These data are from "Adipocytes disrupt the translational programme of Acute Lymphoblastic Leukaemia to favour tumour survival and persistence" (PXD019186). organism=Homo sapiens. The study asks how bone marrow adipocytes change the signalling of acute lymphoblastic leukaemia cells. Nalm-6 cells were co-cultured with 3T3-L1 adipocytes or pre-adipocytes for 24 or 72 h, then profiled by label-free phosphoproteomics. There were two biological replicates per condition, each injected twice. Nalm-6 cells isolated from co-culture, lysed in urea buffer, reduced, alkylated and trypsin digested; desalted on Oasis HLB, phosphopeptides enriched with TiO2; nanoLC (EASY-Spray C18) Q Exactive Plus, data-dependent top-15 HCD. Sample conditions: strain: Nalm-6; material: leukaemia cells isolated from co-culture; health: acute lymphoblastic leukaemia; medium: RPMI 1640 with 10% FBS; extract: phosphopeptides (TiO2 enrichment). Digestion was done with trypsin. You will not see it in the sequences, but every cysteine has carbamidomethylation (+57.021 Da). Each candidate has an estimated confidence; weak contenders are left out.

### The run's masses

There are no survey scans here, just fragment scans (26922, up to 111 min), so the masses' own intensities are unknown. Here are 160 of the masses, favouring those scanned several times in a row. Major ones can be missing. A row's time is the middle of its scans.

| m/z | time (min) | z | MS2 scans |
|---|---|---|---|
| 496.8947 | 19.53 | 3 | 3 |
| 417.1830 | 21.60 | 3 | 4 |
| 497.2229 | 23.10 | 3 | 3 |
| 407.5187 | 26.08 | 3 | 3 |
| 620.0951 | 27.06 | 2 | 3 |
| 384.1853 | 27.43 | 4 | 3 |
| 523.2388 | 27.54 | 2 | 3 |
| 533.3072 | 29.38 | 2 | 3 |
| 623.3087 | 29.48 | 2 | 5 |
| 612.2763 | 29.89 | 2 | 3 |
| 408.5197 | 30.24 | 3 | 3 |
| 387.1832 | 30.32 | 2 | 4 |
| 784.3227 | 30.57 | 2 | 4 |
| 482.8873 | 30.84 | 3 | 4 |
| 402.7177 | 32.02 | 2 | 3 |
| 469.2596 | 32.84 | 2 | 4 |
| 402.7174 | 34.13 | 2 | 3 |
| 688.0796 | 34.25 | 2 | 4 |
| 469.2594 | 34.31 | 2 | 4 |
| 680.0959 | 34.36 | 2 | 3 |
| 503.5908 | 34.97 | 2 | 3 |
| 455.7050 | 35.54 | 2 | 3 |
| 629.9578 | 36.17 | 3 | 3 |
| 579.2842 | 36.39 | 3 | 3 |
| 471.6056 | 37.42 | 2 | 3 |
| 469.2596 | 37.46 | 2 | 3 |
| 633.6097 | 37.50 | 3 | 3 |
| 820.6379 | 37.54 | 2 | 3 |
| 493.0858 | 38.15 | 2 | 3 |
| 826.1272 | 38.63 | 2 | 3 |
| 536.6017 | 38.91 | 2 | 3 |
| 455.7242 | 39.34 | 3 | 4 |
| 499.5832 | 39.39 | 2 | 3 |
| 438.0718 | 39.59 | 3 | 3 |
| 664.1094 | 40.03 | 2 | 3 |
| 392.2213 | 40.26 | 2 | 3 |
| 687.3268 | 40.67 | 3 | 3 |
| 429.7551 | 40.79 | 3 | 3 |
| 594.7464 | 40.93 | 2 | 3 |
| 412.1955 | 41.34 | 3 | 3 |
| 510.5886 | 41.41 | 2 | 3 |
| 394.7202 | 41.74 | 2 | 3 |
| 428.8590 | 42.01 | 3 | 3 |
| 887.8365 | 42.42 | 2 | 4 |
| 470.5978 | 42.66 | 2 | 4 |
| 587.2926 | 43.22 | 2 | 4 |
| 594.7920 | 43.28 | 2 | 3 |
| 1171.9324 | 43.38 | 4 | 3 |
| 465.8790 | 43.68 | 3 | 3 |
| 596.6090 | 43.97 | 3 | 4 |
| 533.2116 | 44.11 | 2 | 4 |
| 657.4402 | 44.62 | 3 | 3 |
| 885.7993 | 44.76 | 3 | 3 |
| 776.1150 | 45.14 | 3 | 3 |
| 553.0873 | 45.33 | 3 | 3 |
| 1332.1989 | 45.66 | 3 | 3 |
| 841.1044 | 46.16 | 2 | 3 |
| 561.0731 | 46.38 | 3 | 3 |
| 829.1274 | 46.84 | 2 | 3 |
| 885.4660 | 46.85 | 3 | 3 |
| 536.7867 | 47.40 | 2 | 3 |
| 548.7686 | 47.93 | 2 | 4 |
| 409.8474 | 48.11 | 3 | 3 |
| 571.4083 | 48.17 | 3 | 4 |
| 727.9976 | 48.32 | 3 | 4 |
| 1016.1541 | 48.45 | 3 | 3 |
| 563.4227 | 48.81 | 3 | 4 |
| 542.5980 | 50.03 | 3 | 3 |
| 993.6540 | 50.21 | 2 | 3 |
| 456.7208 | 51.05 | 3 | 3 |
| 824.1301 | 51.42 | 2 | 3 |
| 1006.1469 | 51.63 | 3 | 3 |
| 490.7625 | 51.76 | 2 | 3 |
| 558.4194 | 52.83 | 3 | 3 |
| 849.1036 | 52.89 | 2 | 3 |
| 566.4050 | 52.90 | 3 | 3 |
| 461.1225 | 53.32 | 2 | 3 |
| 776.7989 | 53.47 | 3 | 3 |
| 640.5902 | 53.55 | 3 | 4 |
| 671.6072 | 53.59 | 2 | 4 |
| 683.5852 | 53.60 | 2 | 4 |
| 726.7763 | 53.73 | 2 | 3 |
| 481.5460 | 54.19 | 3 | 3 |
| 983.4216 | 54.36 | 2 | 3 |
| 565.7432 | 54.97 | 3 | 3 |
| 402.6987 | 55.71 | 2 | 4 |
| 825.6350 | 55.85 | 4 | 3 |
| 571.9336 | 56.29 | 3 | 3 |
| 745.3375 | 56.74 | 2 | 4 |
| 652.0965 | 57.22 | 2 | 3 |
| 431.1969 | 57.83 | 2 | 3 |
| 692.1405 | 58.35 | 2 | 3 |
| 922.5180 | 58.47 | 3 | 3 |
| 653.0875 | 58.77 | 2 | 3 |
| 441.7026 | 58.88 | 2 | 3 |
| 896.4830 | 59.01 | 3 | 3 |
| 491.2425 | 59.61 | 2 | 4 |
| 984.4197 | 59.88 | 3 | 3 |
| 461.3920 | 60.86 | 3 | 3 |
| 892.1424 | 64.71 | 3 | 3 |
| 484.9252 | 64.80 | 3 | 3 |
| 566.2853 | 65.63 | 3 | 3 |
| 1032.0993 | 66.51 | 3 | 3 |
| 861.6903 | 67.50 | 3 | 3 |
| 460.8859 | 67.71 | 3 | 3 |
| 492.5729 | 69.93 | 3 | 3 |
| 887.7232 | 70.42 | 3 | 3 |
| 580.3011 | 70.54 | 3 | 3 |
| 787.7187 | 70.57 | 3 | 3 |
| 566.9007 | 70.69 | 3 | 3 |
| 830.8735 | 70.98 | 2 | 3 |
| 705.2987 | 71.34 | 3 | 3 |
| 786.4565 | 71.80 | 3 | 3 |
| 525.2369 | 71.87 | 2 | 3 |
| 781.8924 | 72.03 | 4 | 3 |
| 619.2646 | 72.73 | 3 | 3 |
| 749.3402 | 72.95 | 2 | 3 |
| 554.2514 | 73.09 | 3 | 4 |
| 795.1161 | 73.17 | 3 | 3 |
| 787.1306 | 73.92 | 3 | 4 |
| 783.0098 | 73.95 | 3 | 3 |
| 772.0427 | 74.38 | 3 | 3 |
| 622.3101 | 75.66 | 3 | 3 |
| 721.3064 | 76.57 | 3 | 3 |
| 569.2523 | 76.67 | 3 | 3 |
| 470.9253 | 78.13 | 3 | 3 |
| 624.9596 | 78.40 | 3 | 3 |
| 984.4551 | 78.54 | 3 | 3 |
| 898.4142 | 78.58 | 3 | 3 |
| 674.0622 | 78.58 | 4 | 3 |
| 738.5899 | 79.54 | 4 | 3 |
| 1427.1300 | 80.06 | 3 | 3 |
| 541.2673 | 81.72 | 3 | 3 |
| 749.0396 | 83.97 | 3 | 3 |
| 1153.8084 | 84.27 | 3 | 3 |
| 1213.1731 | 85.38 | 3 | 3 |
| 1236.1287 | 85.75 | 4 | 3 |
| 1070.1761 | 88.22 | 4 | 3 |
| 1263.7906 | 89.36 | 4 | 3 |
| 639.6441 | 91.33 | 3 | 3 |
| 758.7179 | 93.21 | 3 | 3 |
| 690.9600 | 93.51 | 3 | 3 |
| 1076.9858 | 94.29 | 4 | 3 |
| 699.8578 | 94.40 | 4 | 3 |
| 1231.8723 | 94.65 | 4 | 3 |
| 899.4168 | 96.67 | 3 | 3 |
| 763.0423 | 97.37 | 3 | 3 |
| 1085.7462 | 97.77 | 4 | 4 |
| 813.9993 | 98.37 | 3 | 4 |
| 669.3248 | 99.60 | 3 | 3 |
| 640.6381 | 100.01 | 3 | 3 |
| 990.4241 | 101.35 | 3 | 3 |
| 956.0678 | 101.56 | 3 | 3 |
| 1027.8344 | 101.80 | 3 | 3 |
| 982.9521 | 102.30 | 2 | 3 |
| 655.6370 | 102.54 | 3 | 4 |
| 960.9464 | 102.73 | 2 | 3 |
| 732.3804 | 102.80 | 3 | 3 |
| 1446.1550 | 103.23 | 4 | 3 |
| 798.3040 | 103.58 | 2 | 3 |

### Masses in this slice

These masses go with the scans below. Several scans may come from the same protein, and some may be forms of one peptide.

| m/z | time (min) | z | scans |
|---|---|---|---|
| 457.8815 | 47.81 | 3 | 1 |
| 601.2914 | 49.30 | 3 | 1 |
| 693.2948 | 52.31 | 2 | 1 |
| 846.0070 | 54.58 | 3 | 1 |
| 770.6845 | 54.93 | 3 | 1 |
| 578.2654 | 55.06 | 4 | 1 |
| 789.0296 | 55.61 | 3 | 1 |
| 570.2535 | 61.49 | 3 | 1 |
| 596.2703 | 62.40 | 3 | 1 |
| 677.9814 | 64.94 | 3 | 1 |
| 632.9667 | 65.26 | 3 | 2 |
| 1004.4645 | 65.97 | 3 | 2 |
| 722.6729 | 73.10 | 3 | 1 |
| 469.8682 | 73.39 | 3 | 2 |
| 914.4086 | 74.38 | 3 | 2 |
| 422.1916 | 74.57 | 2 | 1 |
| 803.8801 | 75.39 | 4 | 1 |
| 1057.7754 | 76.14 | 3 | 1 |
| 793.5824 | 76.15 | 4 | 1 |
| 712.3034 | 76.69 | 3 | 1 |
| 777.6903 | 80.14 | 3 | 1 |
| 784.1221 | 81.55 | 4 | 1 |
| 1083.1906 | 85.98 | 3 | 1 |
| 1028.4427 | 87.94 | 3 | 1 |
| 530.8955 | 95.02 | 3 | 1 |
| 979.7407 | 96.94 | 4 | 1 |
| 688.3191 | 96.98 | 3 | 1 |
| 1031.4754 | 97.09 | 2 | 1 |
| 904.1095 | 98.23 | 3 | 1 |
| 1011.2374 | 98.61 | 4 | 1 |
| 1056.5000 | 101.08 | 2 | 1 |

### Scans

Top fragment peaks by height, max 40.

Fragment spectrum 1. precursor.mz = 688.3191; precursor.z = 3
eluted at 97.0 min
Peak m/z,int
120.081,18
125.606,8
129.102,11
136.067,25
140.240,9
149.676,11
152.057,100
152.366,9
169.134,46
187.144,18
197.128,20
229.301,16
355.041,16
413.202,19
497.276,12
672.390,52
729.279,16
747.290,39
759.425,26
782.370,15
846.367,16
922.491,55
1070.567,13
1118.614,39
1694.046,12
Possible sequences:
1. S[+79.9663]LSM[+15.9949]DSQVPVYSPSIDLK at M+1: about even
2. SLSM[+15.9949]DS[+79.9663]QVPVYSPSIDLK at M+1: less likely
3. SLS[+79.9663]M[+15.9949]DSQVPVYSPSIDLK at M+1: less likely
The site of the modification is ambiguous.
From: Zinc finger and BTB domain-containing protein 21 (ZBTB21, Q9ULJ3)
Fragment matches (first sequence): 672.390 is y6, 759.425 is y7 +S, 922.491 is y8 +Y, 1118.614 is y10 +PV, 129.102 is y1-H2O, 747.290 is b7-H3PO4, 846.367 is b8-H3PO4, 413.202 is int PSID

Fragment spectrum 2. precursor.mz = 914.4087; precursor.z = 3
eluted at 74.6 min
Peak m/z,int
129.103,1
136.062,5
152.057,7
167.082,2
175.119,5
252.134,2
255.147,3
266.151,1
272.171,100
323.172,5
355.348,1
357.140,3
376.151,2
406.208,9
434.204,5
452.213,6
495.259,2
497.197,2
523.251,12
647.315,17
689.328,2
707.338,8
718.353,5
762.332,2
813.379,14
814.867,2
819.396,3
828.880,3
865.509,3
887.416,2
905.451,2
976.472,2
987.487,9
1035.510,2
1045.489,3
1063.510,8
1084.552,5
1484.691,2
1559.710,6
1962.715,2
Possible sequences:
1. PGPAEAPSPTASPSGDAS[+79.9663]PPATAPYDPR: highly likely
2. PGPAEAPSPTASPS[+79.9663]GDASPPATAPYDPR: less likely
The site of the modification is ambiguous.
From: Zinc finger CCCH domain-containing protein 4 (ZC3H4, Q9UPT8)
Fragment matches (first sequence): 175.119 is y1 +R, 272.171 is y2 +P, 647.315 is y5 +PYD, 718.353 is y6 +A, 819.396 is y7 +T, 987.487 is y9 +PA, 1084.552 is y10 +P, 252.134 is b3 +PGP, 323.172 is b4 +A, 452.213 is b5 +E, 523.251 is b6 +A, 707.338 is b8 +PS, 976.472 is b11 +PTA, 1063.510 is b12 +S, 255.147 is y2-NH3, 434.204 is b5-H2O, 689.328 is b8-H2O, 887.416 is b10-H2O, 1045.489 is b12-H2O, 1559.710 is b18-H3PO4, 495.259 is a6, 1035.510 is a12, 266.151 is int PPA, 357.140 is int PSGD, 376.151 is int PYD

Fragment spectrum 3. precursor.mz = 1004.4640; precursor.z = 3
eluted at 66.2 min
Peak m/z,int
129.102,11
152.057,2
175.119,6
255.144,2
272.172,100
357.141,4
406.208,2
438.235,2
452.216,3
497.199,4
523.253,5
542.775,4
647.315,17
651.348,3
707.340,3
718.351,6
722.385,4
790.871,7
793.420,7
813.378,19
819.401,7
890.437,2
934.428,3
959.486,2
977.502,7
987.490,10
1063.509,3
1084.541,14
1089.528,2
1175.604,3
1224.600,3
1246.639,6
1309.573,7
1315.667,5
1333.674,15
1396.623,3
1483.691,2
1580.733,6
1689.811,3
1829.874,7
Compared with scan 2, the neutral mass is about 270.17 Da heavier. The peaks in common include that scan's y1, y2, y5, y6, y7, y9 and y10. Moved by the same mass: scan 2's b5 to 722.385 (b8 here), b6 to 793.420 (b9 here), b8 to 977.502 (b11 here), b11 to 1246.639 (b14 here), b12 to 1333.674 (b15 here).
Possible sequences:
1. AAKPGPAEAPSPTASPSGDAS[+79.9663]PPATAPYDPR: almost certain
From: Zinc finger CCCH domain-containing protein 4 (ZC3H4, Q9UPT8)
Fragment matches: 175.119 is y1 +R, 272.172 is y2 +P, 647.315 is y5 +PYD, 718.351 is y6 +A, 819.401 is y7 +T, 890.437 is y8 +A, 987.490 is y9 +P, 1084.541 is y10 +P, 542.775 is y10(2+), 722.385 is b8, 793.420 is b9 +A, 977.502 is b11 +PS, 1175.604 is b13 +PT, 1246.639 is b14 +A, 1333.674 is b15 +S, 1689.811 is b19, 255.144 is y2-NH3, 1224.600 is y12-H3PO4, 1483.691 is y15-H3PO4, 1580.733 is y16-H3PO4, 790.871 is y16-H3PO4(2+), 959.486 is b11-H2O, 1315.667 is b15-H2O, 1829.874 is b21-H3PO4, 357.141 is int PSGD, 438.235 is int PPATA, 452.216 is int PGPAE, 523.253 is int PGPAEA

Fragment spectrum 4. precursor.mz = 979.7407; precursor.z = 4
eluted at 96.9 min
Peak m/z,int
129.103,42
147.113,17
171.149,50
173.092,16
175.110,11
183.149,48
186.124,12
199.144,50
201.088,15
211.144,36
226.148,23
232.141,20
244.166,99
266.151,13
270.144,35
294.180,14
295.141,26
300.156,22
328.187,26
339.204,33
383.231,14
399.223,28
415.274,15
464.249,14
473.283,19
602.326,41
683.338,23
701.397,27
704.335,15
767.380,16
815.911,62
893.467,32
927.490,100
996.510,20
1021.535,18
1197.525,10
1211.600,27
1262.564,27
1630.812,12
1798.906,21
Possible sequences:
1. TAPLPPASQTTPLQMALNGKPAPPPQSQS[+79.9663]PEVEQLGR at M+2: highly likely
From: Nuclear pore complex protein Nup98-Nup96 (NUP98, P52948)
Fragment matches: 232.141 is y2 +GR, 473.283 is y4 +QL, 602.326 is y5 +E, 701.397 is y6 +V, 927.490 is y8 +PE, 464.249 is y8(2+), 173.092 is b2 +TA, 270.144 is b3 +P, 383.231 is b4 +L, 996.510 is y9-H3PO4, 1211.600 is y11-H3PO4, 767.380 is y14-H3PO4(2+), 1630.812 is y15-H3PO4, 815.911 is y15-H3PO4(2+), 1798.906 is y17-H3PO4, 266.151 is int PPA, 300.156 is int TTP, 339.204 is int PLQ

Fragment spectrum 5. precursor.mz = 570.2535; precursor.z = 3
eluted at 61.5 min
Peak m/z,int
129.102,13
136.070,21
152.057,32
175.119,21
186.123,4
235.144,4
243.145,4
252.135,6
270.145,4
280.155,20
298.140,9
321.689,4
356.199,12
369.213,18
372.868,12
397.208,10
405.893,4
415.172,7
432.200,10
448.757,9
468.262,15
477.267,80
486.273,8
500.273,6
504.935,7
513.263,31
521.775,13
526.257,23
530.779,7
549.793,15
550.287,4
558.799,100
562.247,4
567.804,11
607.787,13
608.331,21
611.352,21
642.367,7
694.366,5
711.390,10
Possible sequences:
1. [-17.0265]-QSVVY[+79.9663]GGKST[+79.9663]IRDR: about even
2. [-17.0265]-QSVVYGGKS[+79.9663]T[+79.9663]IRDR: less likely
The site of the modification is ambiguous.
From: U4/U6 small nuclear ribonucleoprotein Prp31 (PRPF31, Q8WWY3)
Fragment matches (first sequence): 175.119 is y1 +R, 298.140 is b3 +[-17.0265]-QSV, 397.208 is b4 +V, 642.367 is y5-H3PO4, 321.689 is y5-H3PO4(2+), 486.273 is y9-H3PO4(2+), 526.257 is y9-H2O(2+), 607.787 is y10-H3PO4(2+), 270.145 is a3, 369.213 is a4

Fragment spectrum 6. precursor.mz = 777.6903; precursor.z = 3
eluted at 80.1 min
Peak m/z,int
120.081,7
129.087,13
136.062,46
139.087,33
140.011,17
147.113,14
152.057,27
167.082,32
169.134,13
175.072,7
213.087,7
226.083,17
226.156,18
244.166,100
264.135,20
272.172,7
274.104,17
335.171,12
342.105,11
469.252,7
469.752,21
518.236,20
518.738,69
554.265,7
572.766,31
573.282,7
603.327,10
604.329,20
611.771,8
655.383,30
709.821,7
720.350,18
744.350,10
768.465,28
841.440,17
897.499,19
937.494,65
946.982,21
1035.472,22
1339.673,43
Possible sequences:
1. SSS[+79.9663]PPATHFPDETEITNPVPK: more likely than not
From: DNA topoisomerase 2-alpha (TOP2A, P11388), if the peptide is right
Fragment matches: 147.113 is y1 +K, 244.166 is y2 +P, 655.383 is y6, 768.465 is y7 +I, 897.499 is y8 +E, 1339.673 is y12, 946.982 is y17(2+), 175.072 is b2 +SS, 226.156 is y2-H2O, 120.081 is imm F

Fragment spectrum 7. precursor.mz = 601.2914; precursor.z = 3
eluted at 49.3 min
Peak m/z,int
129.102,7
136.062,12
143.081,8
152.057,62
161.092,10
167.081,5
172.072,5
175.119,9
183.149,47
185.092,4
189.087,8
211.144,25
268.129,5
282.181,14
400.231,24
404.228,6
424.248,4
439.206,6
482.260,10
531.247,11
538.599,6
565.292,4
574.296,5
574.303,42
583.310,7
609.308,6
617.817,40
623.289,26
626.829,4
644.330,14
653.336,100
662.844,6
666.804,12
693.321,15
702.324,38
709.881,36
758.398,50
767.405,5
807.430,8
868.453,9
Possible sequences:
1. STPLASPSPSPGRS[+79.9663]PQR: highly likely
2. STPLASPSPS[+79.9663]PGRSPQR: less likely
The site of the modification is ambiguous.
From: Protein ELYS (AHCTF1, Q8WYP5)
Fragment matches (first sequence): 175.119 is y1 +R, 400.231 is y3 +PQ, 439.206 is y7(2+), 531.247 is y9(2+) +PS, 623.289 is y11(2+) +PS, 666.804 is y12(2+) +S, 702.324 is y13(2+) +A, 538.599 is y15(3+) +PL, 189.087 is b2 +ST, 482.260 is y9-H3PO4(2+), 574.303 is y11-H3PO4(2+), 617.817 is y12-H3PO4(2+), 653.336 is y13-H3PO4(2+), 709.881 is y14-H3PO4(2+), 758.398 is y15-H3PO4(2+), 268.129 is b3-H2O, 161.092 is a2, 167.081 is int SP-H2O, 183.149 is int PL-CO, 185.092 is int SP, 211.144 is int PL, 282.181 is int PLA

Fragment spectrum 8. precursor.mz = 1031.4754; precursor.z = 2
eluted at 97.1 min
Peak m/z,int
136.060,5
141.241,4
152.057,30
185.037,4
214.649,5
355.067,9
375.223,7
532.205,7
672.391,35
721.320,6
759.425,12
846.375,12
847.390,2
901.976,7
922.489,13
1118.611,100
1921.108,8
Possible sequences:
1. S[+79.9663]LSM[+15.9949]DSQVPVYSPSIDLK: about even
2. SLS[+79.9663]M[+15.9949]DSQVPVYSPSIDLK: less likely
3. SLSM[+15.9949]DS[+79.9663]QVPVYSPSIDLK: less likely
The site of the modification is ambiguous.
From: Zinc finger and BTB domain-containing protein 21 (ZBTB21, Q9ULJ3)
Fragment matches (first sequence): 375.223 is y3 +DLK, 672.391 is y6 +PSI, 759.425 is y7 +S, 922.489 is y8 +Y, 1118.611 is y10 +PV, 532.205 is b5-H3PO4

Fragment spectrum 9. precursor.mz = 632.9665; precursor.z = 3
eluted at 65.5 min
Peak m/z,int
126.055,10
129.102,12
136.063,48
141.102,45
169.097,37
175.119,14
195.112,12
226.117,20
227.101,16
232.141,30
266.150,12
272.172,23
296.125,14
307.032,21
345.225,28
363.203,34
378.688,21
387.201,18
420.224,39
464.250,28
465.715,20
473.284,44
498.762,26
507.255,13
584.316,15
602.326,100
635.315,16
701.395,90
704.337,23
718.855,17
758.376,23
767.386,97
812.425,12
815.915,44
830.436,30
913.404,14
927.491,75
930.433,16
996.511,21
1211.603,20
Possible sequences:
1. PAPPPQSQS[+79.9663]PEVEQLGR: almost certain
From: Nuclear pore complex protein Nup98-Nup96 (NUP98, P52948)
Fragment matches: 175.119 is y1 +R, 232.141 is y2 +G, 345.225 is y3 +L, 473.284 is y4 +Q, 602.326 is y5 +E, 701.395 is y6 +V, 830.436 is y7 +E, 927.491 is y8 +P, 464.250 is y8(2+), 169.097 is b2 +PA, 266.150 is b3 +P, 363.203 is b4 +P, 584.316 is y5-H2O, 812.425 is y7-H2O, 996.511 is y9-H3PO4, 498.762 is y9-H3PO4(2+), 1211.603 is y11-H3PO4, 718.855 is y13-H3PO4(2+), 767.386 is y14-H3PO4(2+), 815.915 is y15-H3PO4(2+), 141.102 is a2, 195.112 is int PP, 226.117 is int PQ, 227.101 is int PE, 420.224 is int PPPQ, 507.255 is int PPPQS, 635.315 is int PPPQSQ

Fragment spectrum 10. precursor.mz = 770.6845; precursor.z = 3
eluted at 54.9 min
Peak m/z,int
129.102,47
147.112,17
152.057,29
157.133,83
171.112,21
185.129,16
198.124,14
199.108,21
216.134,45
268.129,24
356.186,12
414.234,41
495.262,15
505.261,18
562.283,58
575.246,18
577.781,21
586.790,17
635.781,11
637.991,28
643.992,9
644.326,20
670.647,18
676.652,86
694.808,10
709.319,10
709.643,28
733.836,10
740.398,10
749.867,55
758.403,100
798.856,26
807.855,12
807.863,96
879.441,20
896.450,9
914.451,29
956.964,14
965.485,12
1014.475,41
Possible sequences:
1. ALPTSKPEGS[+79.9663]LHSS[+79.9663]PVGPSSSK: more likely than not
2. ALPTSKPEGS[+79.9663]LHS[+79.9663]SPVGPSSSK: less likely
The site of the modification is ambiguous.
From: Zinc finger CCCH domain-containing protein 4 (ZC3H4, Q9UPT8)
Fragment matches (first sequence): 147.112 is y1 +K, 505.261 is y5, 562.283 is y6 +G, 758.403 is y8 +PV, 575.246 is y11(2+) +HSS[+79.9663], 185.129 is b2 +AL, 129.102 is y1-H2O, 216.134 is y2-H2O, 644.326 is y7-NH3, 740.398 is y8-H2O, 914.451 is y10-H3PO4, 694.808 is y14-H3PO4(2+), 807.863 is y16-H3PO4(2+), 1014.475 is y20-H3PO4(2+), 157.133 is a2, 171.112 is int PT-CO, 199.108 is int PT, 414.234 is int PTSK

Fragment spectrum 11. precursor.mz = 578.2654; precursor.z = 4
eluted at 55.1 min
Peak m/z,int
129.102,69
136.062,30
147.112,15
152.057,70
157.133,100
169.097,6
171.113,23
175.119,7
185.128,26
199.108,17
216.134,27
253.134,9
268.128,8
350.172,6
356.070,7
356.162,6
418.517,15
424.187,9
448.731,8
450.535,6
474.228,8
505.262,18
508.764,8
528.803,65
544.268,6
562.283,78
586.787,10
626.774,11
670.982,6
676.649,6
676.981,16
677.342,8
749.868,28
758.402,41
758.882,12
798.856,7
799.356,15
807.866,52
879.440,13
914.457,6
Possible sequences:
1. ALPTSKPEGS[+79.9663]LHSS[+79.9663]PVGPSSSK: about even
2. ALPTSKPEGS[+79.9663]LHS[+79.9663]SPVGPSSSK: less likely
3. ALPTS[+79.9663]KPEGSLHSS[+79.9663]PVGPSSSK: less likely
4. ALPTSKPEGSLHS[+79.9663]S[+79.9663]PVGPSSSK: less likely
The site of the modification is ambiguous.
From: Zinc finger CCCH domain-containing protein 4 (ZC3H4, Q9UPT8), if the peptide is right
Fragment matches (first sequence): 147.112 is y1 +K, 505.262 is y5, 253.134 is y5(2+), 562.283 is y6 +G, 758.402 is y8 +PV, 185.128 is b2 +AL, 129.102 is y1-H2O, 216.134 is y2-H2O, 544.268 is y6-H2O, 914.457 is y10-H3PO4, 807.866 is y16-H3PO4(2+), 157.133 is a2, 171.113 is int PT-CO, 199.108 is int PT

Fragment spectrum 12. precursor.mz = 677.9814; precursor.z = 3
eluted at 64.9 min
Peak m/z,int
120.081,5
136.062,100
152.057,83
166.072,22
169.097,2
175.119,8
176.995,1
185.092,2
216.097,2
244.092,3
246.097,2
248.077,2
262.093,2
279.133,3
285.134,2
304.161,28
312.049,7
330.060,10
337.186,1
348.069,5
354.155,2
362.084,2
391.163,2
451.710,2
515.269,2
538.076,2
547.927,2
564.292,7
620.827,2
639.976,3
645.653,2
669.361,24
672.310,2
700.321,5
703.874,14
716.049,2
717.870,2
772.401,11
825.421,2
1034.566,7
Possible sequences:
1. NEFHS[+79.9663]PIGLTRPSPDER: almost certain
From: Myocyte-specific enhancer factor 2C (MEF2C, Q06413)
Fragment matches: 175.119 is y1 +R, 304.161 is y2 +E, 700.321 is y6, 564.292 is y10(2+), 669.361 is y12(2+) +PI, 547.927 is y14(3+) +HS[+79.9663], 244.092 is b2 +NE, 391.163 is b3 +F, 703.874 is y13-H3PO4(2+), 772.401 is y14-H3PO4(2+), 216.097 is a2, 672.310 is p-NH3(3+), 120.081 is imm F

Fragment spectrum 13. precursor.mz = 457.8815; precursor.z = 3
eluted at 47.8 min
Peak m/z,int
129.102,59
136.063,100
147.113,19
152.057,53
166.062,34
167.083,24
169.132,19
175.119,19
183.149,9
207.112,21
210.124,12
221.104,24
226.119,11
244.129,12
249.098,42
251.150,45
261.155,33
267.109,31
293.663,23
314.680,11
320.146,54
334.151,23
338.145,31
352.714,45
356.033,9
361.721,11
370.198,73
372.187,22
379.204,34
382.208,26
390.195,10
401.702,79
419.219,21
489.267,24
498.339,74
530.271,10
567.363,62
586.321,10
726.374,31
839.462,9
Possible sequences:
1. EHAPLAS[+79.9663]PVENK: almost certain
From: Zinc finger and BTB domain-containing protein 21 (ZBTB21, Q9ULJ3)
Fragment matches: 147.113 is y1 +K, 261.155 is y2 +N, 390.195 is y3 +E, 489.267 is y4 +V, 586.321 is y5 +P, 293.663 is y5(2+), 267.109 is b2 +EH, 338.145 is b3 +A, 129.102 is y1-H2O, 244.129 is y2-NH3, 372.187 is y3-H2O, 726.374 is y7-H3PO4, 839.462 is y8-H3PO4, 249.098 is b2-H2O, 530.271 is b5-H2O

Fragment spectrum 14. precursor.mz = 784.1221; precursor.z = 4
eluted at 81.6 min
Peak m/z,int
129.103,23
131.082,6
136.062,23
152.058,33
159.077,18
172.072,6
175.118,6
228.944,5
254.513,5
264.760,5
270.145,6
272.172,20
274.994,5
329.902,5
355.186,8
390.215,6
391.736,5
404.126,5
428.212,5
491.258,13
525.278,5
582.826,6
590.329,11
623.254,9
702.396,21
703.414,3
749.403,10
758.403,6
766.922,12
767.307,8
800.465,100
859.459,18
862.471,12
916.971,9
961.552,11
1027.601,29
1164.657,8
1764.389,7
Possible sequences:
1. TGSSLLKEEEEDGQEGS[+79.9663]IHNLPLVTSQR: highly likely
From: WD repeat and HMG-box DNA-binding protein 1 (WDHD1, O75717)
Fragment matches: 175.118 is y1 +R, 390.215 is y3 +SQ, 491.258 is y4 +T, 590.329 is y5 +V, 703.414 is y6 +L, 800.465 is y7 +P, 1027.601 is y9 +NL, 1164.657 is y10 +H, 582.826 is y10(2+), 159.077 is b2 +TG, 391.736 is y7-H2O(2+), 702.396 is y13-H3PO4(2+), 766.922 is y14-H3PO4(2+), 859.459 is y16-H3PO4(2+), 916.971 is y17-H3PO4(2+), 428.212 is b5-H2O, 131.082 is a2

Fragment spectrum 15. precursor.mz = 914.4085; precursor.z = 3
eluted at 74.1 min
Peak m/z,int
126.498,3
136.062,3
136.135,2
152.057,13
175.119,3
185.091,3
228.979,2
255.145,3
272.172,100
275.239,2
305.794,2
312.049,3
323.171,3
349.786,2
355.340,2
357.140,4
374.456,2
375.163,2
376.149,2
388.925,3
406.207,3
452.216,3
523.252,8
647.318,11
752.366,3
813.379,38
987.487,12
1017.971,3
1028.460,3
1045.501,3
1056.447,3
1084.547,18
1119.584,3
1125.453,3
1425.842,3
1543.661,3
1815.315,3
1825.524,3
The same precursor as scan 2. A modification may sit on another residue here, which would move the fragments between the two sites. Recurring here: scan 2's b4, b5, b6, y1, y2, y5, y9 and y10.
Possible sequences:
1. PGPAEAPS[+79.9663]PTASPSGDASPPATAPYDPR: more likely than not
2. PGPAEAPSPT[+79.9663]ASPSGDASPPATAPYDPR: less likely
The site of the modification is ambiguous.
From: Zinc finger CCCH domain-containing protein 4 (ZC3H4, Q9UPT8), if the peptide is right
Fragment matches (first sequence): 175.119 is y1 +R, 272.172 is y2 +P, 647.318 is y5 +PYD, 987.487 is y9, 1084.547 is y10 +P, 323.171 is b4, 452.216 is b5 +E, 523.252 is b6 +A, 1056.447 is b11, 255.145 is y2-NH3, 1045.501 is b12-H3PO4, 1125.453 is b12-H2O, 185.091 is int SP, 357.140 is int PSGD, 376.149 is int PYD

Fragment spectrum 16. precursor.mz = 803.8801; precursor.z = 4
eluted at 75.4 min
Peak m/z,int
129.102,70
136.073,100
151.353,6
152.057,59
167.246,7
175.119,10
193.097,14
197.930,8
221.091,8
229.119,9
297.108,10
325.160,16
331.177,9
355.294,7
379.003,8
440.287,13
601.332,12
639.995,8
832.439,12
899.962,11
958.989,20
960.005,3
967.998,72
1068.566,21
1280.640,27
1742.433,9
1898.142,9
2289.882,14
Possible sequences:
1. [-17.0265]-QGRPS[+79.9663]PTS[+79.9663]PVKPSSPASKPDGPAELPLTDR: less likely
2. [-17.0265]-QGRPS[+79.9663]PTSPVKPSS[+79.9663]PASKPDGPAELPLTDR: less likely
3. [-17.0265]-QGRPSPTS[+79.9663]PVKPSS[+79.9663]PASKPDGPAELPLTDR: less likely
The site of the modification is ambiguous.
From: Rap guanine nucleotide exchange factor 1 (RAPGEF1, Q13905), if the peptide is right
Fragment matches (first sequence): 175.119 is y1 +R, 601.332 is y5, 1068.566 is y10, 1280.640 is y12 +PD, 832.439 is y16(2+), 967.998 is y19(2+) +PSS, 325.160 is b3 +[-17.0265]-QGR, 958.989 is y19-H2O(2+)

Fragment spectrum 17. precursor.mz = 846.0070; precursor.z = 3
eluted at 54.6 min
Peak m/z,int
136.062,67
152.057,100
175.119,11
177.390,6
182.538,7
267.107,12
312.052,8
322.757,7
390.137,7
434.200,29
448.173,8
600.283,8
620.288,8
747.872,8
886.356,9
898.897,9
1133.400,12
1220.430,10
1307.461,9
Possible sequences:
1. HEAGRS[+79.9663]PVDSLSSCSSSYDGSDR: more likely than not
2. HEAGRSPVDS[+79.9663]LSSCSSSYDGSDR: less likely
The site of the modification is ambiguous.
From: Myocyte-specific enhancer factor 2C (MEF2C, Q06413)
Fragment matches (first sequence): 175.119 is y1 +R, 434.200 is y4 +GSD, 886.356 is y8, 1133.400 is y10 +CS, 1220.430 is y11 +S, 1307.461 is y12 +S, 267.107 is b2 +HE, 620.288 is b6-H3PO4

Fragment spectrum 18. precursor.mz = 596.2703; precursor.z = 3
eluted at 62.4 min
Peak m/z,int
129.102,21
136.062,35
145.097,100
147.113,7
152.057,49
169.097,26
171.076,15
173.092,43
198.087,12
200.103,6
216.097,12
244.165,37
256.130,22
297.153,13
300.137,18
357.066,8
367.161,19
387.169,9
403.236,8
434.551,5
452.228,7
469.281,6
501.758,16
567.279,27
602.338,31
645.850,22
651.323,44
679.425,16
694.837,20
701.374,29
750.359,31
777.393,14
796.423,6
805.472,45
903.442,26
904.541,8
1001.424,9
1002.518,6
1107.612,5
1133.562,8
Possible sequences:
1. TAQSPAMVGS[+79.9663]PIRS[+79.9663]PK: almost certain
From: Transcription initiation factor TFIID subunit 3 (TAF3, Q5VWG9)
Fragment matches: 147.113 is y1 +K, 244.165 is y2 +P, 1001.424 is y8, 173.092 is b2 +TA, 129.102 is y1-H2O, 679.425 is y6-H3PO4, 903.442 is y8-H3PO4, 452.228 is y8-H3PO4(2+), 1002.518 is y9-H3PO4, 501.758 is y9-H3PO4(2+), 1133.562 is y10-H3PO4, 567.279 is y10-H3PO4(2+), 651.323 is y12-H3PO4(2+), 694.837 is y13-H3PO4(2+), 145.097 is a2, 169.097 is int PA, 198.087 is int QS-H2O, 200.103 is int AQ, 216.097 is int QS, 256.130 is int SPA, 300.137 is int PAM, 387.169 is int SPAM

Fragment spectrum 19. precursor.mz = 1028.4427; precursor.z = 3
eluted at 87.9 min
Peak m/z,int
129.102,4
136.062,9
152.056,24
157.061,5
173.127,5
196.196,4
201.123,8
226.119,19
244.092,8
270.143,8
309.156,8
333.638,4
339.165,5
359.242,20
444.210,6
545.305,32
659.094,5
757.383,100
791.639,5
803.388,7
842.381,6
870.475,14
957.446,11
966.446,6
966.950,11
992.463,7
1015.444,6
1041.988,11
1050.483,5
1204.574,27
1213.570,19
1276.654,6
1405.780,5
Possible sequences:
1. LSSSSPGATVS[+79.9663]PS[+79.9663]SSDAEYDKLPDADLAR: less likely
2. LSSSSPGATVS[+79.9663]PSSS[+79.9663]DAEYDKLPDADLAR: less likely
3. LSSSS[+79.9663]PGATVSPSSS[+79.9663]DAEYDKLPDADLAR: less likely
4. LSSSSPGATVS[+79.9663]PSS[+79.9663]SDAEYDKLPDADLAR: less likely
The site of the modification is ambiguous.
From: Nuclear receptor coactivator 7 (NCOA7, Q8NI08), if the peptide is right
Fragment matches (first sequence): 359.242 is y3 +LAR, 545.305 is y5 +AD, 757.383 is y7 +PD, 870.475 is y8 +L, 1276.654 is y11 +YDK, 1015.444 is y18(2+), 201.123 is b2 +LS, 966.446 is y18-H3PO4(2+), 270.143 is b3-H2O, 444.210 is b5-H2O, 173.127 is a2, 226.119 is int PGA, 966.950 is y18-H3PO4(2+) 13C

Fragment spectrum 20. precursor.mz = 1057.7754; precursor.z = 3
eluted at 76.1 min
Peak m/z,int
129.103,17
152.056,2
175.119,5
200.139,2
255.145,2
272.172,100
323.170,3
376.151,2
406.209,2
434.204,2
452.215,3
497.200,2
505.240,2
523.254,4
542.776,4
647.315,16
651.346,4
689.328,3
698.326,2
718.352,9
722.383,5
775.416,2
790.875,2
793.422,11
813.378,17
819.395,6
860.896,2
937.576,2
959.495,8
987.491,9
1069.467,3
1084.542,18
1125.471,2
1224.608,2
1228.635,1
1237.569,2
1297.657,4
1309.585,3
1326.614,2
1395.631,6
Compared with scan 3, the neutral mass is about 159.93 Da heavier. Recurring here: scan 3's y1, y2, y5, y6, y7, y9, y10 and y10(2+).
Possible sequences:
1. AAKPGPAEAPS[+79.9663]PTAS[+79.9663]PSGDAS[+79.9663]PPATAPYDPR: highly likely
From: Zinc finger CCCH domain-containing protein 4 (ZC3H4, Q9UPT8)
Fragment matches: 175.119 is y1 +R, 272.172 is y2 +P, 647.315 is y5 +PYD, 718.352 is y6 +A, 819.395 is y7 +T, 987.491 is y9 +PA, 1084.542 is y10 +P, 542.776 is y10(2+), 722.383 is b8, 793.422 is b9 +A, 1326.614 is b14, 255.145 is y2-NH3, 1224.608 is y12-H3PO4, 790.875 is y16-H3PO4(2+), 775.416 is b9-H2O, 959.495 is b11-H3PO4, 1237.569 is b13-H2O, 1228.635 is b14-H3PO4, 1309.585 is b14-NH3, 1395.631 is b15-H3PO4, 698.326 is b15-H3PO4(2+), 200.139 is int AK, 323.170 is int PGPA, 376.151 is int PYD, 452.215 is int PGPAE, 523.254 is int PGPAEA

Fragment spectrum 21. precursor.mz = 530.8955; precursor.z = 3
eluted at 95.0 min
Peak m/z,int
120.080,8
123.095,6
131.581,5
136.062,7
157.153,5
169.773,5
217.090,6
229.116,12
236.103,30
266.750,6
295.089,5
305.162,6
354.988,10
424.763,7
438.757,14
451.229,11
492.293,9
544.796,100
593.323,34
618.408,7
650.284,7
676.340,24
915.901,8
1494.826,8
Possible sequences:
1. AS[+79.9663]S[+79.9663]PPDRIDIFGR: highly likely
From: Arginine and glutamate-rich protein 1 (ARGLU1, Q9NWB6)
Fragment matches: 492.293 is y4, 438.757 is y7(2+) +RID, 544.796 is y9(2+) +PD, 593.323 is y10(2+) +P, 229.116 is int ID, 120.080 is imm F

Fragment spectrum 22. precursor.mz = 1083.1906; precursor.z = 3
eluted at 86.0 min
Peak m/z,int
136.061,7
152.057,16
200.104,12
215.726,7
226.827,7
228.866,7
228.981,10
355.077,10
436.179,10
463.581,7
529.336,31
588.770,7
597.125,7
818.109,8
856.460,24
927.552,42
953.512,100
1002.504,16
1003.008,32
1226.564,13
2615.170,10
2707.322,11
Possible sequences:
1. QATSTSGPASAVADPPS[+79.9663]TEKEIDPTSIPTAIK: less likely
2. QATSTSGPASAVADPPST[+79.9663]EKEIDPTSIPTAIK: less likely
The site of the modification is ambiguous.
From: Serine/Arginine-related protein 53 (RSRC1, Q96IZ7), if the peptide is right
Fragment matches (first sequence): 529.336 is y5, 927.552 is y9, 1002.504 is y18(2+), 200.104 is b2 +QA, 856.460 is y16-H3PO4(2+), 953.512 is y18-H3PO4(2+), 1226.564 is b14-H2O, 1003.008 is y18(2+) 13C

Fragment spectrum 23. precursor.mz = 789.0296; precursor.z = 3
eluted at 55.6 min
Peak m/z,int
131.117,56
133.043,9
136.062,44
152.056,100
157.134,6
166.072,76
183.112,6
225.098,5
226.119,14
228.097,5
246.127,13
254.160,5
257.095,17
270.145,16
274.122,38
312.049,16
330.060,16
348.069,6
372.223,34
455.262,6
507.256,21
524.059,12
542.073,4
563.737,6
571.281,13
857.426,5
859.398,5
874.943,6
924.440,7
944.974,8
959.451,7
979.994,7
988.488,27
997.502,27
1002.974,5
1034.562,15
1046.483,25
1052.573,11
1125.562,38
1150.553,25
Possible sequences:
1. LCSSAETLESHPDIGKST[+79.9663]PQK: more likely than not
2. LCSSAETLESHPDIGKS[+79.9663]TPQK: less likely
The site of the modification is ambiguous.
From: Histone-lysine N-methyltransferase NSD2 (NSD2, O96028)
Fragment matches (first sequence): 372.223 is y3 +PQK, 1150.553 is y10, 859.398 is y15(2+), 959.451 is y17(2+) +AE, 1002.974 is y18(2+) +S, 1046.483 is y19(2+) +S, 274.122 is b2 +LC, 455.262 is y4-H3PO4, 1052.573 is y10-H3PO4, 874.943 is y16-H3PO4(2+), 997.502 is y19-H3PO4(2+), 246.127 is a2, 133.043 is imm C(cam)

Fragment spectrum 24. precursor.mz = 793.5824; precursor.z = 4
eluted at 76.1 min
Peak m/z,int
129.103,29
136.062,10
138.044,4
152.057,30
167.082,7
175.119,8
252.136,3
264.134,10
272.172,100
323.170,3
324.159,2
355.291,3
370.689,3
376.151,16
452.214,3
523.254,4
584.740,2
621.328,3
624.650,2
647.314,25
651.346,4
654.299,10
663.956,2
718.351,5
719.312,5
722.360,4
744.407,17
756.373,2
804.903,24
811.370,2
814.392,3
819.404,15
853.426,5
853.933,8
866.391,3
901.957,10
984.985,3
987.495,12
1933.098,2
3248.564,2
Possible sequences:
1. AAKPGPAEAPS[+79.9663]PTAS[+79.9663]PSGDAS[+79.9663]PPATAPYDPR: less likely
2. AAKPGPAEAPS[+79.9663]PTASPS[+79.9663]GDAS[+79.9663]PPATAPYDPR: less likely
The site of the modification is ambiguous.
From: Zinc finger CCCH domain-containing protein 4 (ZC3H4, Q9UPT8), if the peptide is right
Fragment matches (first sequence): 175.119 is y1 +R, 272.172 is y2 +P, 647.314 is y5 +PYD, 324.159 is y5(2+), 718.351 is y6 +A, 819.404 is y7 +T, 987.495 is y9 +PA, 719.312 is y13(2+), 252.136 is int PGP, 323.170 is int PGPA, 376.151 is int PYD, 452.214 is int PGPAE, 523.254 is int PGPAEA

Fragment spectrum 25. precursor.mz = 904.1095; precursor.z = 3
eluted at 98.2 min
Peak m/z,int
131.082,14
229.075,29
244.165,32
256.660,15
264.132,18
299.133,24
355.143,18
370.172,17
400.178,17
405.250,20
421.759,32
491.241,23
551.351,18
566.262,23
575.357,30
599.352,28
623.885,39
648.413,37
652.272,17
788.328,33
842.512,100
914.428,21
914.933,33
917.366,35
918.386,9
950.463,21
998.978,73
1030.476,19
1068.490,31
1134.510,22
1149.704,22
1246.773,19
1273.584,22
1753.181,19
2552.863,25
Possible sequences:
1. ES[+79.9663]EVCPVPTNSPSPPPLPPPPPLPK: about even
2. ESEVCPVPTNS[+79.9663]PSPPPLPPPPPLPK: less likely
3. ESEVCPVPTNSPS[+79.9663]PPPLPPPPPLPK: less likely
The site of the modification is ambiguous.
From: Zinc finger and BTB domain-containing protein 21 (ZBTB21, Q9ULJ3)
Fragment matches (first sequence): 244.165 is y2 +PK, 551.351 is y5 +PPL, 648.413 is y6 +P, 842.512 is y8 +PP, 421.759 is y8(2+), 1149.704 is y11 +PPL, 575.357 is y11(2+), 1246.773 is y12 +P, 623.885 is y12(2+), 299.133 is int NSP, 405.250 is int PPPL, 599.352 is int PPPLPP

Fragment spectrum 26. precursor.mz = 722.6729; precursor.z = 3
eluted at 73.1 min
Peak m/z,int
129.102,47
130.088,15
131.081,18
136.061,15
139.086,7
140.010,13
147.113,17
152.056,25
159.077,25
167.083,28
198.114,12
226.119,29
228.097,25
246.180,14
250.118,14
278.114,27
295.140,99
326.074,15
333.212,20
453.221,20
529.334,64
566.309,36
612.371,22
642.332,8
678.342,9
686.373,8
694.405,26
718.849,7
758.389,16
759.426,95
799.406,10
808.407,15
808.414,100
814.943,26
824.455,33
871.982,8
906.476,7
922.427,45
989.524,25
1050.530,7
Possible sequences:
1. SAS[+79.9663]PQPAFHLKPDT[+79.9663]PVSVK: highly likely
From: Protocadherin-9 (PCDH9, Q9HC56)
Fragment matches: 147.113 is y1 +K, 246.180 is y2 +V, 333.212 is y3 +S, 529.334 is y5 +PV, 922.427 is y8 +PDT[+79.9663], 1050.530 is y9 +K, 808.414 is y14(2+), 159.077 is b2 +SA, 326.074 is b3 +S[+79.9663], 129.102 is y1-H2O, 130.088 is y1-NH3, 612.371 is y6-H3PO4, 824.455 is y8-H3PO4, 759.426 is y14-H3PO4(2+), 799.406 is y14-H2O(2+), 871.982 is y16-H3PO4(2+), 228.097 is b3-H3PO4, 453.221 is b9-H3PO4(2+), 131.081 is a2, 226.119 is int PQ, 566.309 is int PAFHL, 694.405 is int PAFHLK

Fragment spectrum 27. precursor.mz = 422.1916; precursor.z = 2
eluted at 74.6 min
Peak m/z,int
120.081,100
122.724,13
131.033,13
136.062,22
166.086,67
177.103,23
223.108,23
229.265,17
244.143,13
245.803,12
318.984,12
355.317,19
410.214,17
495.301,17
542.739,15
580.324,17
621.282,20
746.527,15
Possible sequences:
1. SRS[+79.9663]PLGF: highly likely
From: RNA-binding protein 12B (RBM12B, Q8IXT5)
Fragment matches: 166.086 is y1 +F, 223.108 is y2 +G, 244.143 is b2 +SR, 621.282 is b5 +S[+79.9663]PL, 410.214 is b4-H3PO4, 580.324 is b6-H3PO4, 120.081 is imm F

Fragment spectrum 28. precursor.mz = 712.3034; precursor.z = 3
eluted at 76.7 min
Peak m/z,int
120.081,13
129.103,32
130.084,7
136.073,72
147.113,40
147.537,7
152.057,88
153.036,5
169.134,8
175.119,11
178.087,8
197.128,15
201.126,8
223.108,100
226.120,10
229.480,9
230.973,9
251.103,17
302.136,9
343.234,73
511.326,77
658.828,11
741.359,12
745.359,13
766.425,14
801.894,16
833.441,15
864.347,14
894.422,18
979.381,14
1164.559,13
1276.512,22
Possible sequences:
1. SYS[+79.9663]DLDSNREDFDPAPVK: more likely than not
2. S[+79.9663]YSDLDSNREDFDPAPVK: less likely
The site of the modification is ambiguous.
From: Peroxisome proliferator-activated receptor gamma coactivator-related protein 1 (PPRC1, Q5VV67)
Fragment matches (first sequence): 147.113 is y1 +K, 343.234 is y3 +PV, 511.326 is y5 +PA, 745.359 is y13(2+), 801.894 is y14(2+) +L, 251.103 is b2 +SY, 129.103 is y1-H2O, 130.084 is y1-NH3, 864.347 is b8-H3PO4, 223.108 is a2, 169.134 is int PV-CO, 197.128 is int PV, 120.081 is imm F

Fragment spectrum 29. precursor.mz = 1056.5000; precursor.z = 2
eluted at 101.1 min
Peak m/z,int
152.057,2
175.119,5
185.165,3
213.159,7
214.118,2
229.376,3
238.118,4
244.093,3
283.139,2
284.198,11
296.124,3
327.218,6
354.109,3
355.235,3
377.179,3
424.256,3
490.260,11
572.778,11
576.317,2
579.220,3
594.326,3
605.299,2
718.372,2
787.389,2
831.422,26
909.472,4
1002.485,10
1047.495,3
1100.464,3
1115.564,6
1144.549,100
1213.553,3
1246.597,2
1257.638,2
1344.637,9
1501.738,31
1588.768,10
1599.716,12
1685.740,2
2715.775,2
Possible sequences:
1. LVAAASPSAMLSQS[+79.9663]LDLSDR: more likely than not
2. LVAAASPSAMLS[+79.9663]QSLDLSDR: less likely
The site of the modification is ambiguous.
From: Unconventional myosin-IXb (MYO9B, Q13459)
Fragment matches (first sequence): 175.119 is y1 +R, 377.179 is y3 +SD, 490.260 is y4 +L, 605.299 is y5 +D, 718.372 is y6 +L, 1100.464 is y9 +SQS[+79.9663], 1213.553 is y10 +L, 1599.716 is y14, 213.159 is b2 +LV, 284.198 is b3 +A, 355.235 is b4 +A, 787.389 is y7-H3PO4, 1002.485 is y9-H3PO4, 1115.564 is y10-H3PO4, 1246.597 is y11-H3PO4, 1501.738 is y14-H3PO4, 1588.768 is y15-H3PO4, 185.165 is a2, 1047.495 is p-H2O(2+), 214.118 is int AAA

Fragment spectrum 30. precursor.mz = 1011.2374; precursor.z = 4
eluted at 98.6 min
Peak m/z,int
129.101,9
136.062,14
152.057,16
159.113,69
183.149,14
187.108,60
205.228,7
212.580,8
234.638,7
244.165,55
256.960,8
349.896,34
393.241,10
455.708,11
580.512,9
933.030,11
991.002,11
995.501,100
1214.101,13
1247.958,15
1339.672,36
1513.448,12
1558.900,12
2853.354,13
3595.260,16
Possible sequences:
1. SVVSDLEADDVKGSVPLSSS[+79.9663]PPATHFPDETEITNPVPK: less likely
2. SVVSDLEADDVKGS[+79.9663]VPLSSSPPATHFPDETEITNPVPK: less likely
3. SVVSDLEADDVKGSVPLS[+79.9663]SSPPATHFPDETEITNPVPK: less likely
4. SVVS[+79.9663]DLEADDVKGSVPLSSSPPATHFPDETEITNPVPK: less likely
The site of the modification is ambiguous.
From: DNA topoisomerase 2-alpha (TOP2A, P11388), if the peptide is right
Fragment matches (first sequence): 244.165 is y2 +PK, 1339.672 is y12, 995.501 is y18(2+), 187.108 is b2 +SV, 129.101 is y1-H2O, 159.113 is a2

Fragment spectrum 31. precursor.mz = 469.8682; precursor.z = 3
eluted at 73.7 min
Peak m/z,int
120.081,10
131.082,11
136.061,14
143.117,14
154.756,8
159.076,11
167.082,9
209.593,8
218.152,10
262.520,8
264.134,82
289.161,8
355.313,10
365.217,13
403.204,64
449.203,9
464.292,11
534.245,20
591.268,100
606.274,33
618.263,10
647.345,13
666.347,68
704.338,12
Possible sequences:
1. S[+79.9663]PPPMNLGMNNR: almost certain
From: Myocyte-specific enhancer factor 2C (MEF2C, Q06413)
Fragment matches: 289.161 is y2 +NR, 403.204 is y3 +N, 534.245 is y4 +M, 591.268 is y5 +G, 167.082 is b2-H3PO4, 264.134 is b3-H3PO4, 606.274 is b6-H3PO4

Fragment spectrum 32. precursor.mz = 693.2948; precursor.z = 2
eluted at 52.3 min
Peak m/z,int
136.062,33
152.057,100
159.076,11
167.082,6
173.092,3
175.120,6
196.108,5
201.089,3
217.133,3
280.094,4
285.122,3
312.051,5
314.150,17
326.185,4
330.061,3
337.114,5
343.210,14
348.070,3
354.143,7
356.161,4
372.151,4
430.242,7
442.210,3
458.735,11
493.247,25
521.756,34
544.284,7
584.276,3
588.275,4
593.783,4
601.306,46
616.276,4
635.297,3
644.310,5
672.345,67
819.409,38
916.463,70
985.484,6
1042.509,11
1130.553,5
Possible sequences:
1. TGSGS[+79.9663]PFAGNSPAR: almost certain
From: Zinc finger CCCH domain-containing protein 4 (ZC3H4, Q9UPT8)
Fragment matches: 175.120 is y1 +R, 343.210 is y3 +PA, 430.242 is y4 +S, 544.284 is y5 +N, 601.306 is y6 +G, 672.345 is y7 +A, 819.409 is y8 +F, 916.463 is y9 +P, 458.735 is y9(2+), 159.076 is b2 +TG, 326.185 is y3-NH3, 584.276 is y6-NH3, 985.484 is y10-H3PO4, 493.247 is y10-H3PO4(2+), 1042.509 is y11-H3PO4, 521.756 is y11-H3PO4(2+), 593.783 is y13-H3PO4(2+), 285.122 is b4-H2O, 372.151 is b5-H3PO4, 616.276 is b7-H3PO4, 644.310 is p-H3PO4(2+)

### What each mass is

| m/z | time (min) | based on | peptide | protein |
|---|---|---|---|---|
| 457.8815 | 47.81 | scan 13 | EHAPLAS[+79.9663]PVENK | ZBTB21 |
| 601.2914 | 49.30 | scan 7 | STPLASPSPSPGRS[+79.9663]PQR (site uncertain) | AHCTF1 |
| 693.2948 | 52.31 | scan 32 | TGSGS[+79.9663]PFAGNSPAR | ZC3H4 |
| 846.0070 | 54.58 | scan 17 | HEAGRS[+79.9663]PVDSLSSCSSSYDGSDR (site uncertain) | MEF2C |
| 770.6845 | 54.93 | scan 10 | ALPTSKPEGS[+79.9663]LHSS[+79.9663]PVGPSSSK (site uncertain) | ZC3H4 |
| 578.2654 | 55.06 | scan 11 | ALPTSKPEGS[+79.9663]LHSS[+79.9663]PVGPSSSK (uncertain) | ZC3H4, if the peptide is right |
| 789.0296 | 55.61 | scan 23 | LCSSAETLESHPDIGKST[+79.9663]PQK (site uncertain) | NSD2 |
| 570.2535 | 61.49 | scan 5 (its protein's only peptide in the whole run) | [-17.0265]-QSVVY[+79.9663]GGKST[+79.9663]IRDR (site uncertain) | PRPF31 (rests on one peptide) |
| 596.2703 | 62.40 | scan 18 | TAQSPAMVGS[+79.9663]PIRS[+79.9663]PK | TAF3 |
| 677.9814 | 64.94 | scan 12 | NEFHS[+79.9663]PIGLTRPSPDER | MEF2C |
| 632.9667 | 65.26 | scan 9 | PAPPPQSQS[+79.9663]PEVEQLGR | NUP98 |
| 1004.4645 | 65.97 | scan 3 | AAKPGPAEAPSPTASPSGDAS[+79.9663]PPATAPYDPR | ZC3H4 |
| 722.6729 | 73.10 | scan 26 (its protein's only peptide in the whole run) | SAS[+79.9663]PQPAFHLKPDT[+79.9663]PVSVK | PCDH9 (rests on one peptide) |
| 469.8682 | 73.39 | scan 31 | S[+79.9663]PPPMNLGMNNR | MEF2C |
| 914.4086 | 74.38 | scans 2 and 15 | PGPAEAPSPTASPSGDAS[+79.9663]PPATAPYDPR (site uncertain) | ZC3H4 |
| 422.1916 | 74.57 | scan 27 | SRS[+79.9663]PLGF | RBM12B |
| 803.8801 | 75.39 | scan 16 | [-17.0265]-QGRPS[+79.9663]PTS[+79.9663]PVKPSSPASKPDGPAELPLTDR (only a guess) | RAPGEF1, if the peptide is right |
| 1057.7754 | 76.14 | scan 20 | AAKPGPAEAPS[+79.9663]PTAS[+79.9663]PSGDAS[+79.9663]PPATAPYDPR | ZC3H4 |
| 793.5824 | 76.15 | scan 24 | AAKPGPAEAPS[+79.9663]PTAS[+79.9663]PSGDAS[+79.9663]PPATAPYDPR (only a guess) | ZC3H4, if the peptide is right |
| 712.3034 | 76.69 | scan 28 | SYS[+79.9663]DLDSNREDFDPAPVK (site uncertain) | PPRC1 |
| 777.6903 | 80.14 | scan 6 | SSS[+79.9663]PPATHFPDETEITNPVPK (uncertain) | TOP2A, if the peptide is right |
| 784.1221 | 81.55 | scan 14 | TGSSLLKEEEEDGQEGS[+79.9663]IHNLPLVTSQR | WDHD1 |
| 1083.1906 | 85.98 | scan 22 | QATSTSGPASAVADPPS[+79.9663]TEKEIDPTSIPTAIK (only a guess) | RSRC1, if the peptide is right |
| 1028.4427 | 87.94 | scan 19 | LSSSSPGATVS[+79.9663]PS[+79.9663]SSDAEYDKLPDADLAR (only a guess) | NCOA7, if the peptide is right |
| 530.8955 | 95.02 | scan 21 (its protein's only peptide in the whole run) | AS[+79.9663]S[+79.9663]PPDRIDIFGR | ARGLU1 (rests on one peptide) |
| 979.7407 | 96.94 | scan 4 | TAPLPPASQTTPLQMALNGKPAPPPQSQS[+79.9663]PEVEQLGR at M+2 | NUP98 |
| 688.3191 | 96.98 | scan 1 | S[+79.9663]LSM[+15.9949]DSQVPVYSPSIDLK at M+1 (site uncertain) | ZBTB21 |
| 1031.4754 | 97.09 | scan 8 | S[+79.9663]LSM[+15.9949]DSQVPVYSPSIDLK (site uncertain) | ZBTB21 |
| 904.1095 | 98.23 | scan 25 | ES[+79.9663]EVCPVPTNSPSPPPLPPPPPLPK (site uncertain) | ZBTB21 |
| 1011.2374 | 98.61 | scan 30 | SVVSDLEADDVKGSVPLSSS[+79.9663]PPATHFPDETEITNPVPK (only a guess) | TOP2A, if the peptide is right |
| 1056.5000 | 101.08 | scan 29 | LVAAASPSAMLSQS[+79.9663]LDLSDR (site uncertain) | MYO9B |

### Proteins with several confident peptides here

- Scans 1, 8, 13 and 25: 3 peptides of Zinc finger and BTB domain-containing protein 21 (ZBTB21, Q9ULJ3). These scans cover residues 343-360, 708-719 and 971-995 of its 1066 residues.
- Scans 2, 3, 10, 20 and 32: 4 peptides of Zinc finger CCCH domain-containing protein 4 (ZC3H4, Q9UPT8). These scans cover residues 895-916, 1094-1124 and 1265-1278 of its 1303 residues. Scans 11, 15 and 24 may belong here too.
- Scans 4 and 9: 2 peptides of Nuclear pore complex protein Nup98-Nup96 (NUP98, P52948). These scans cover residues 906-942 of its 1817 residues.
- Scans 12, 17 and 31: 3 peptides of Myocyte-specific enhancer factor 2C (MEF2C, Q06413). These scans cover residues 240-251, 414-436 and 441-457 of its 473 residues.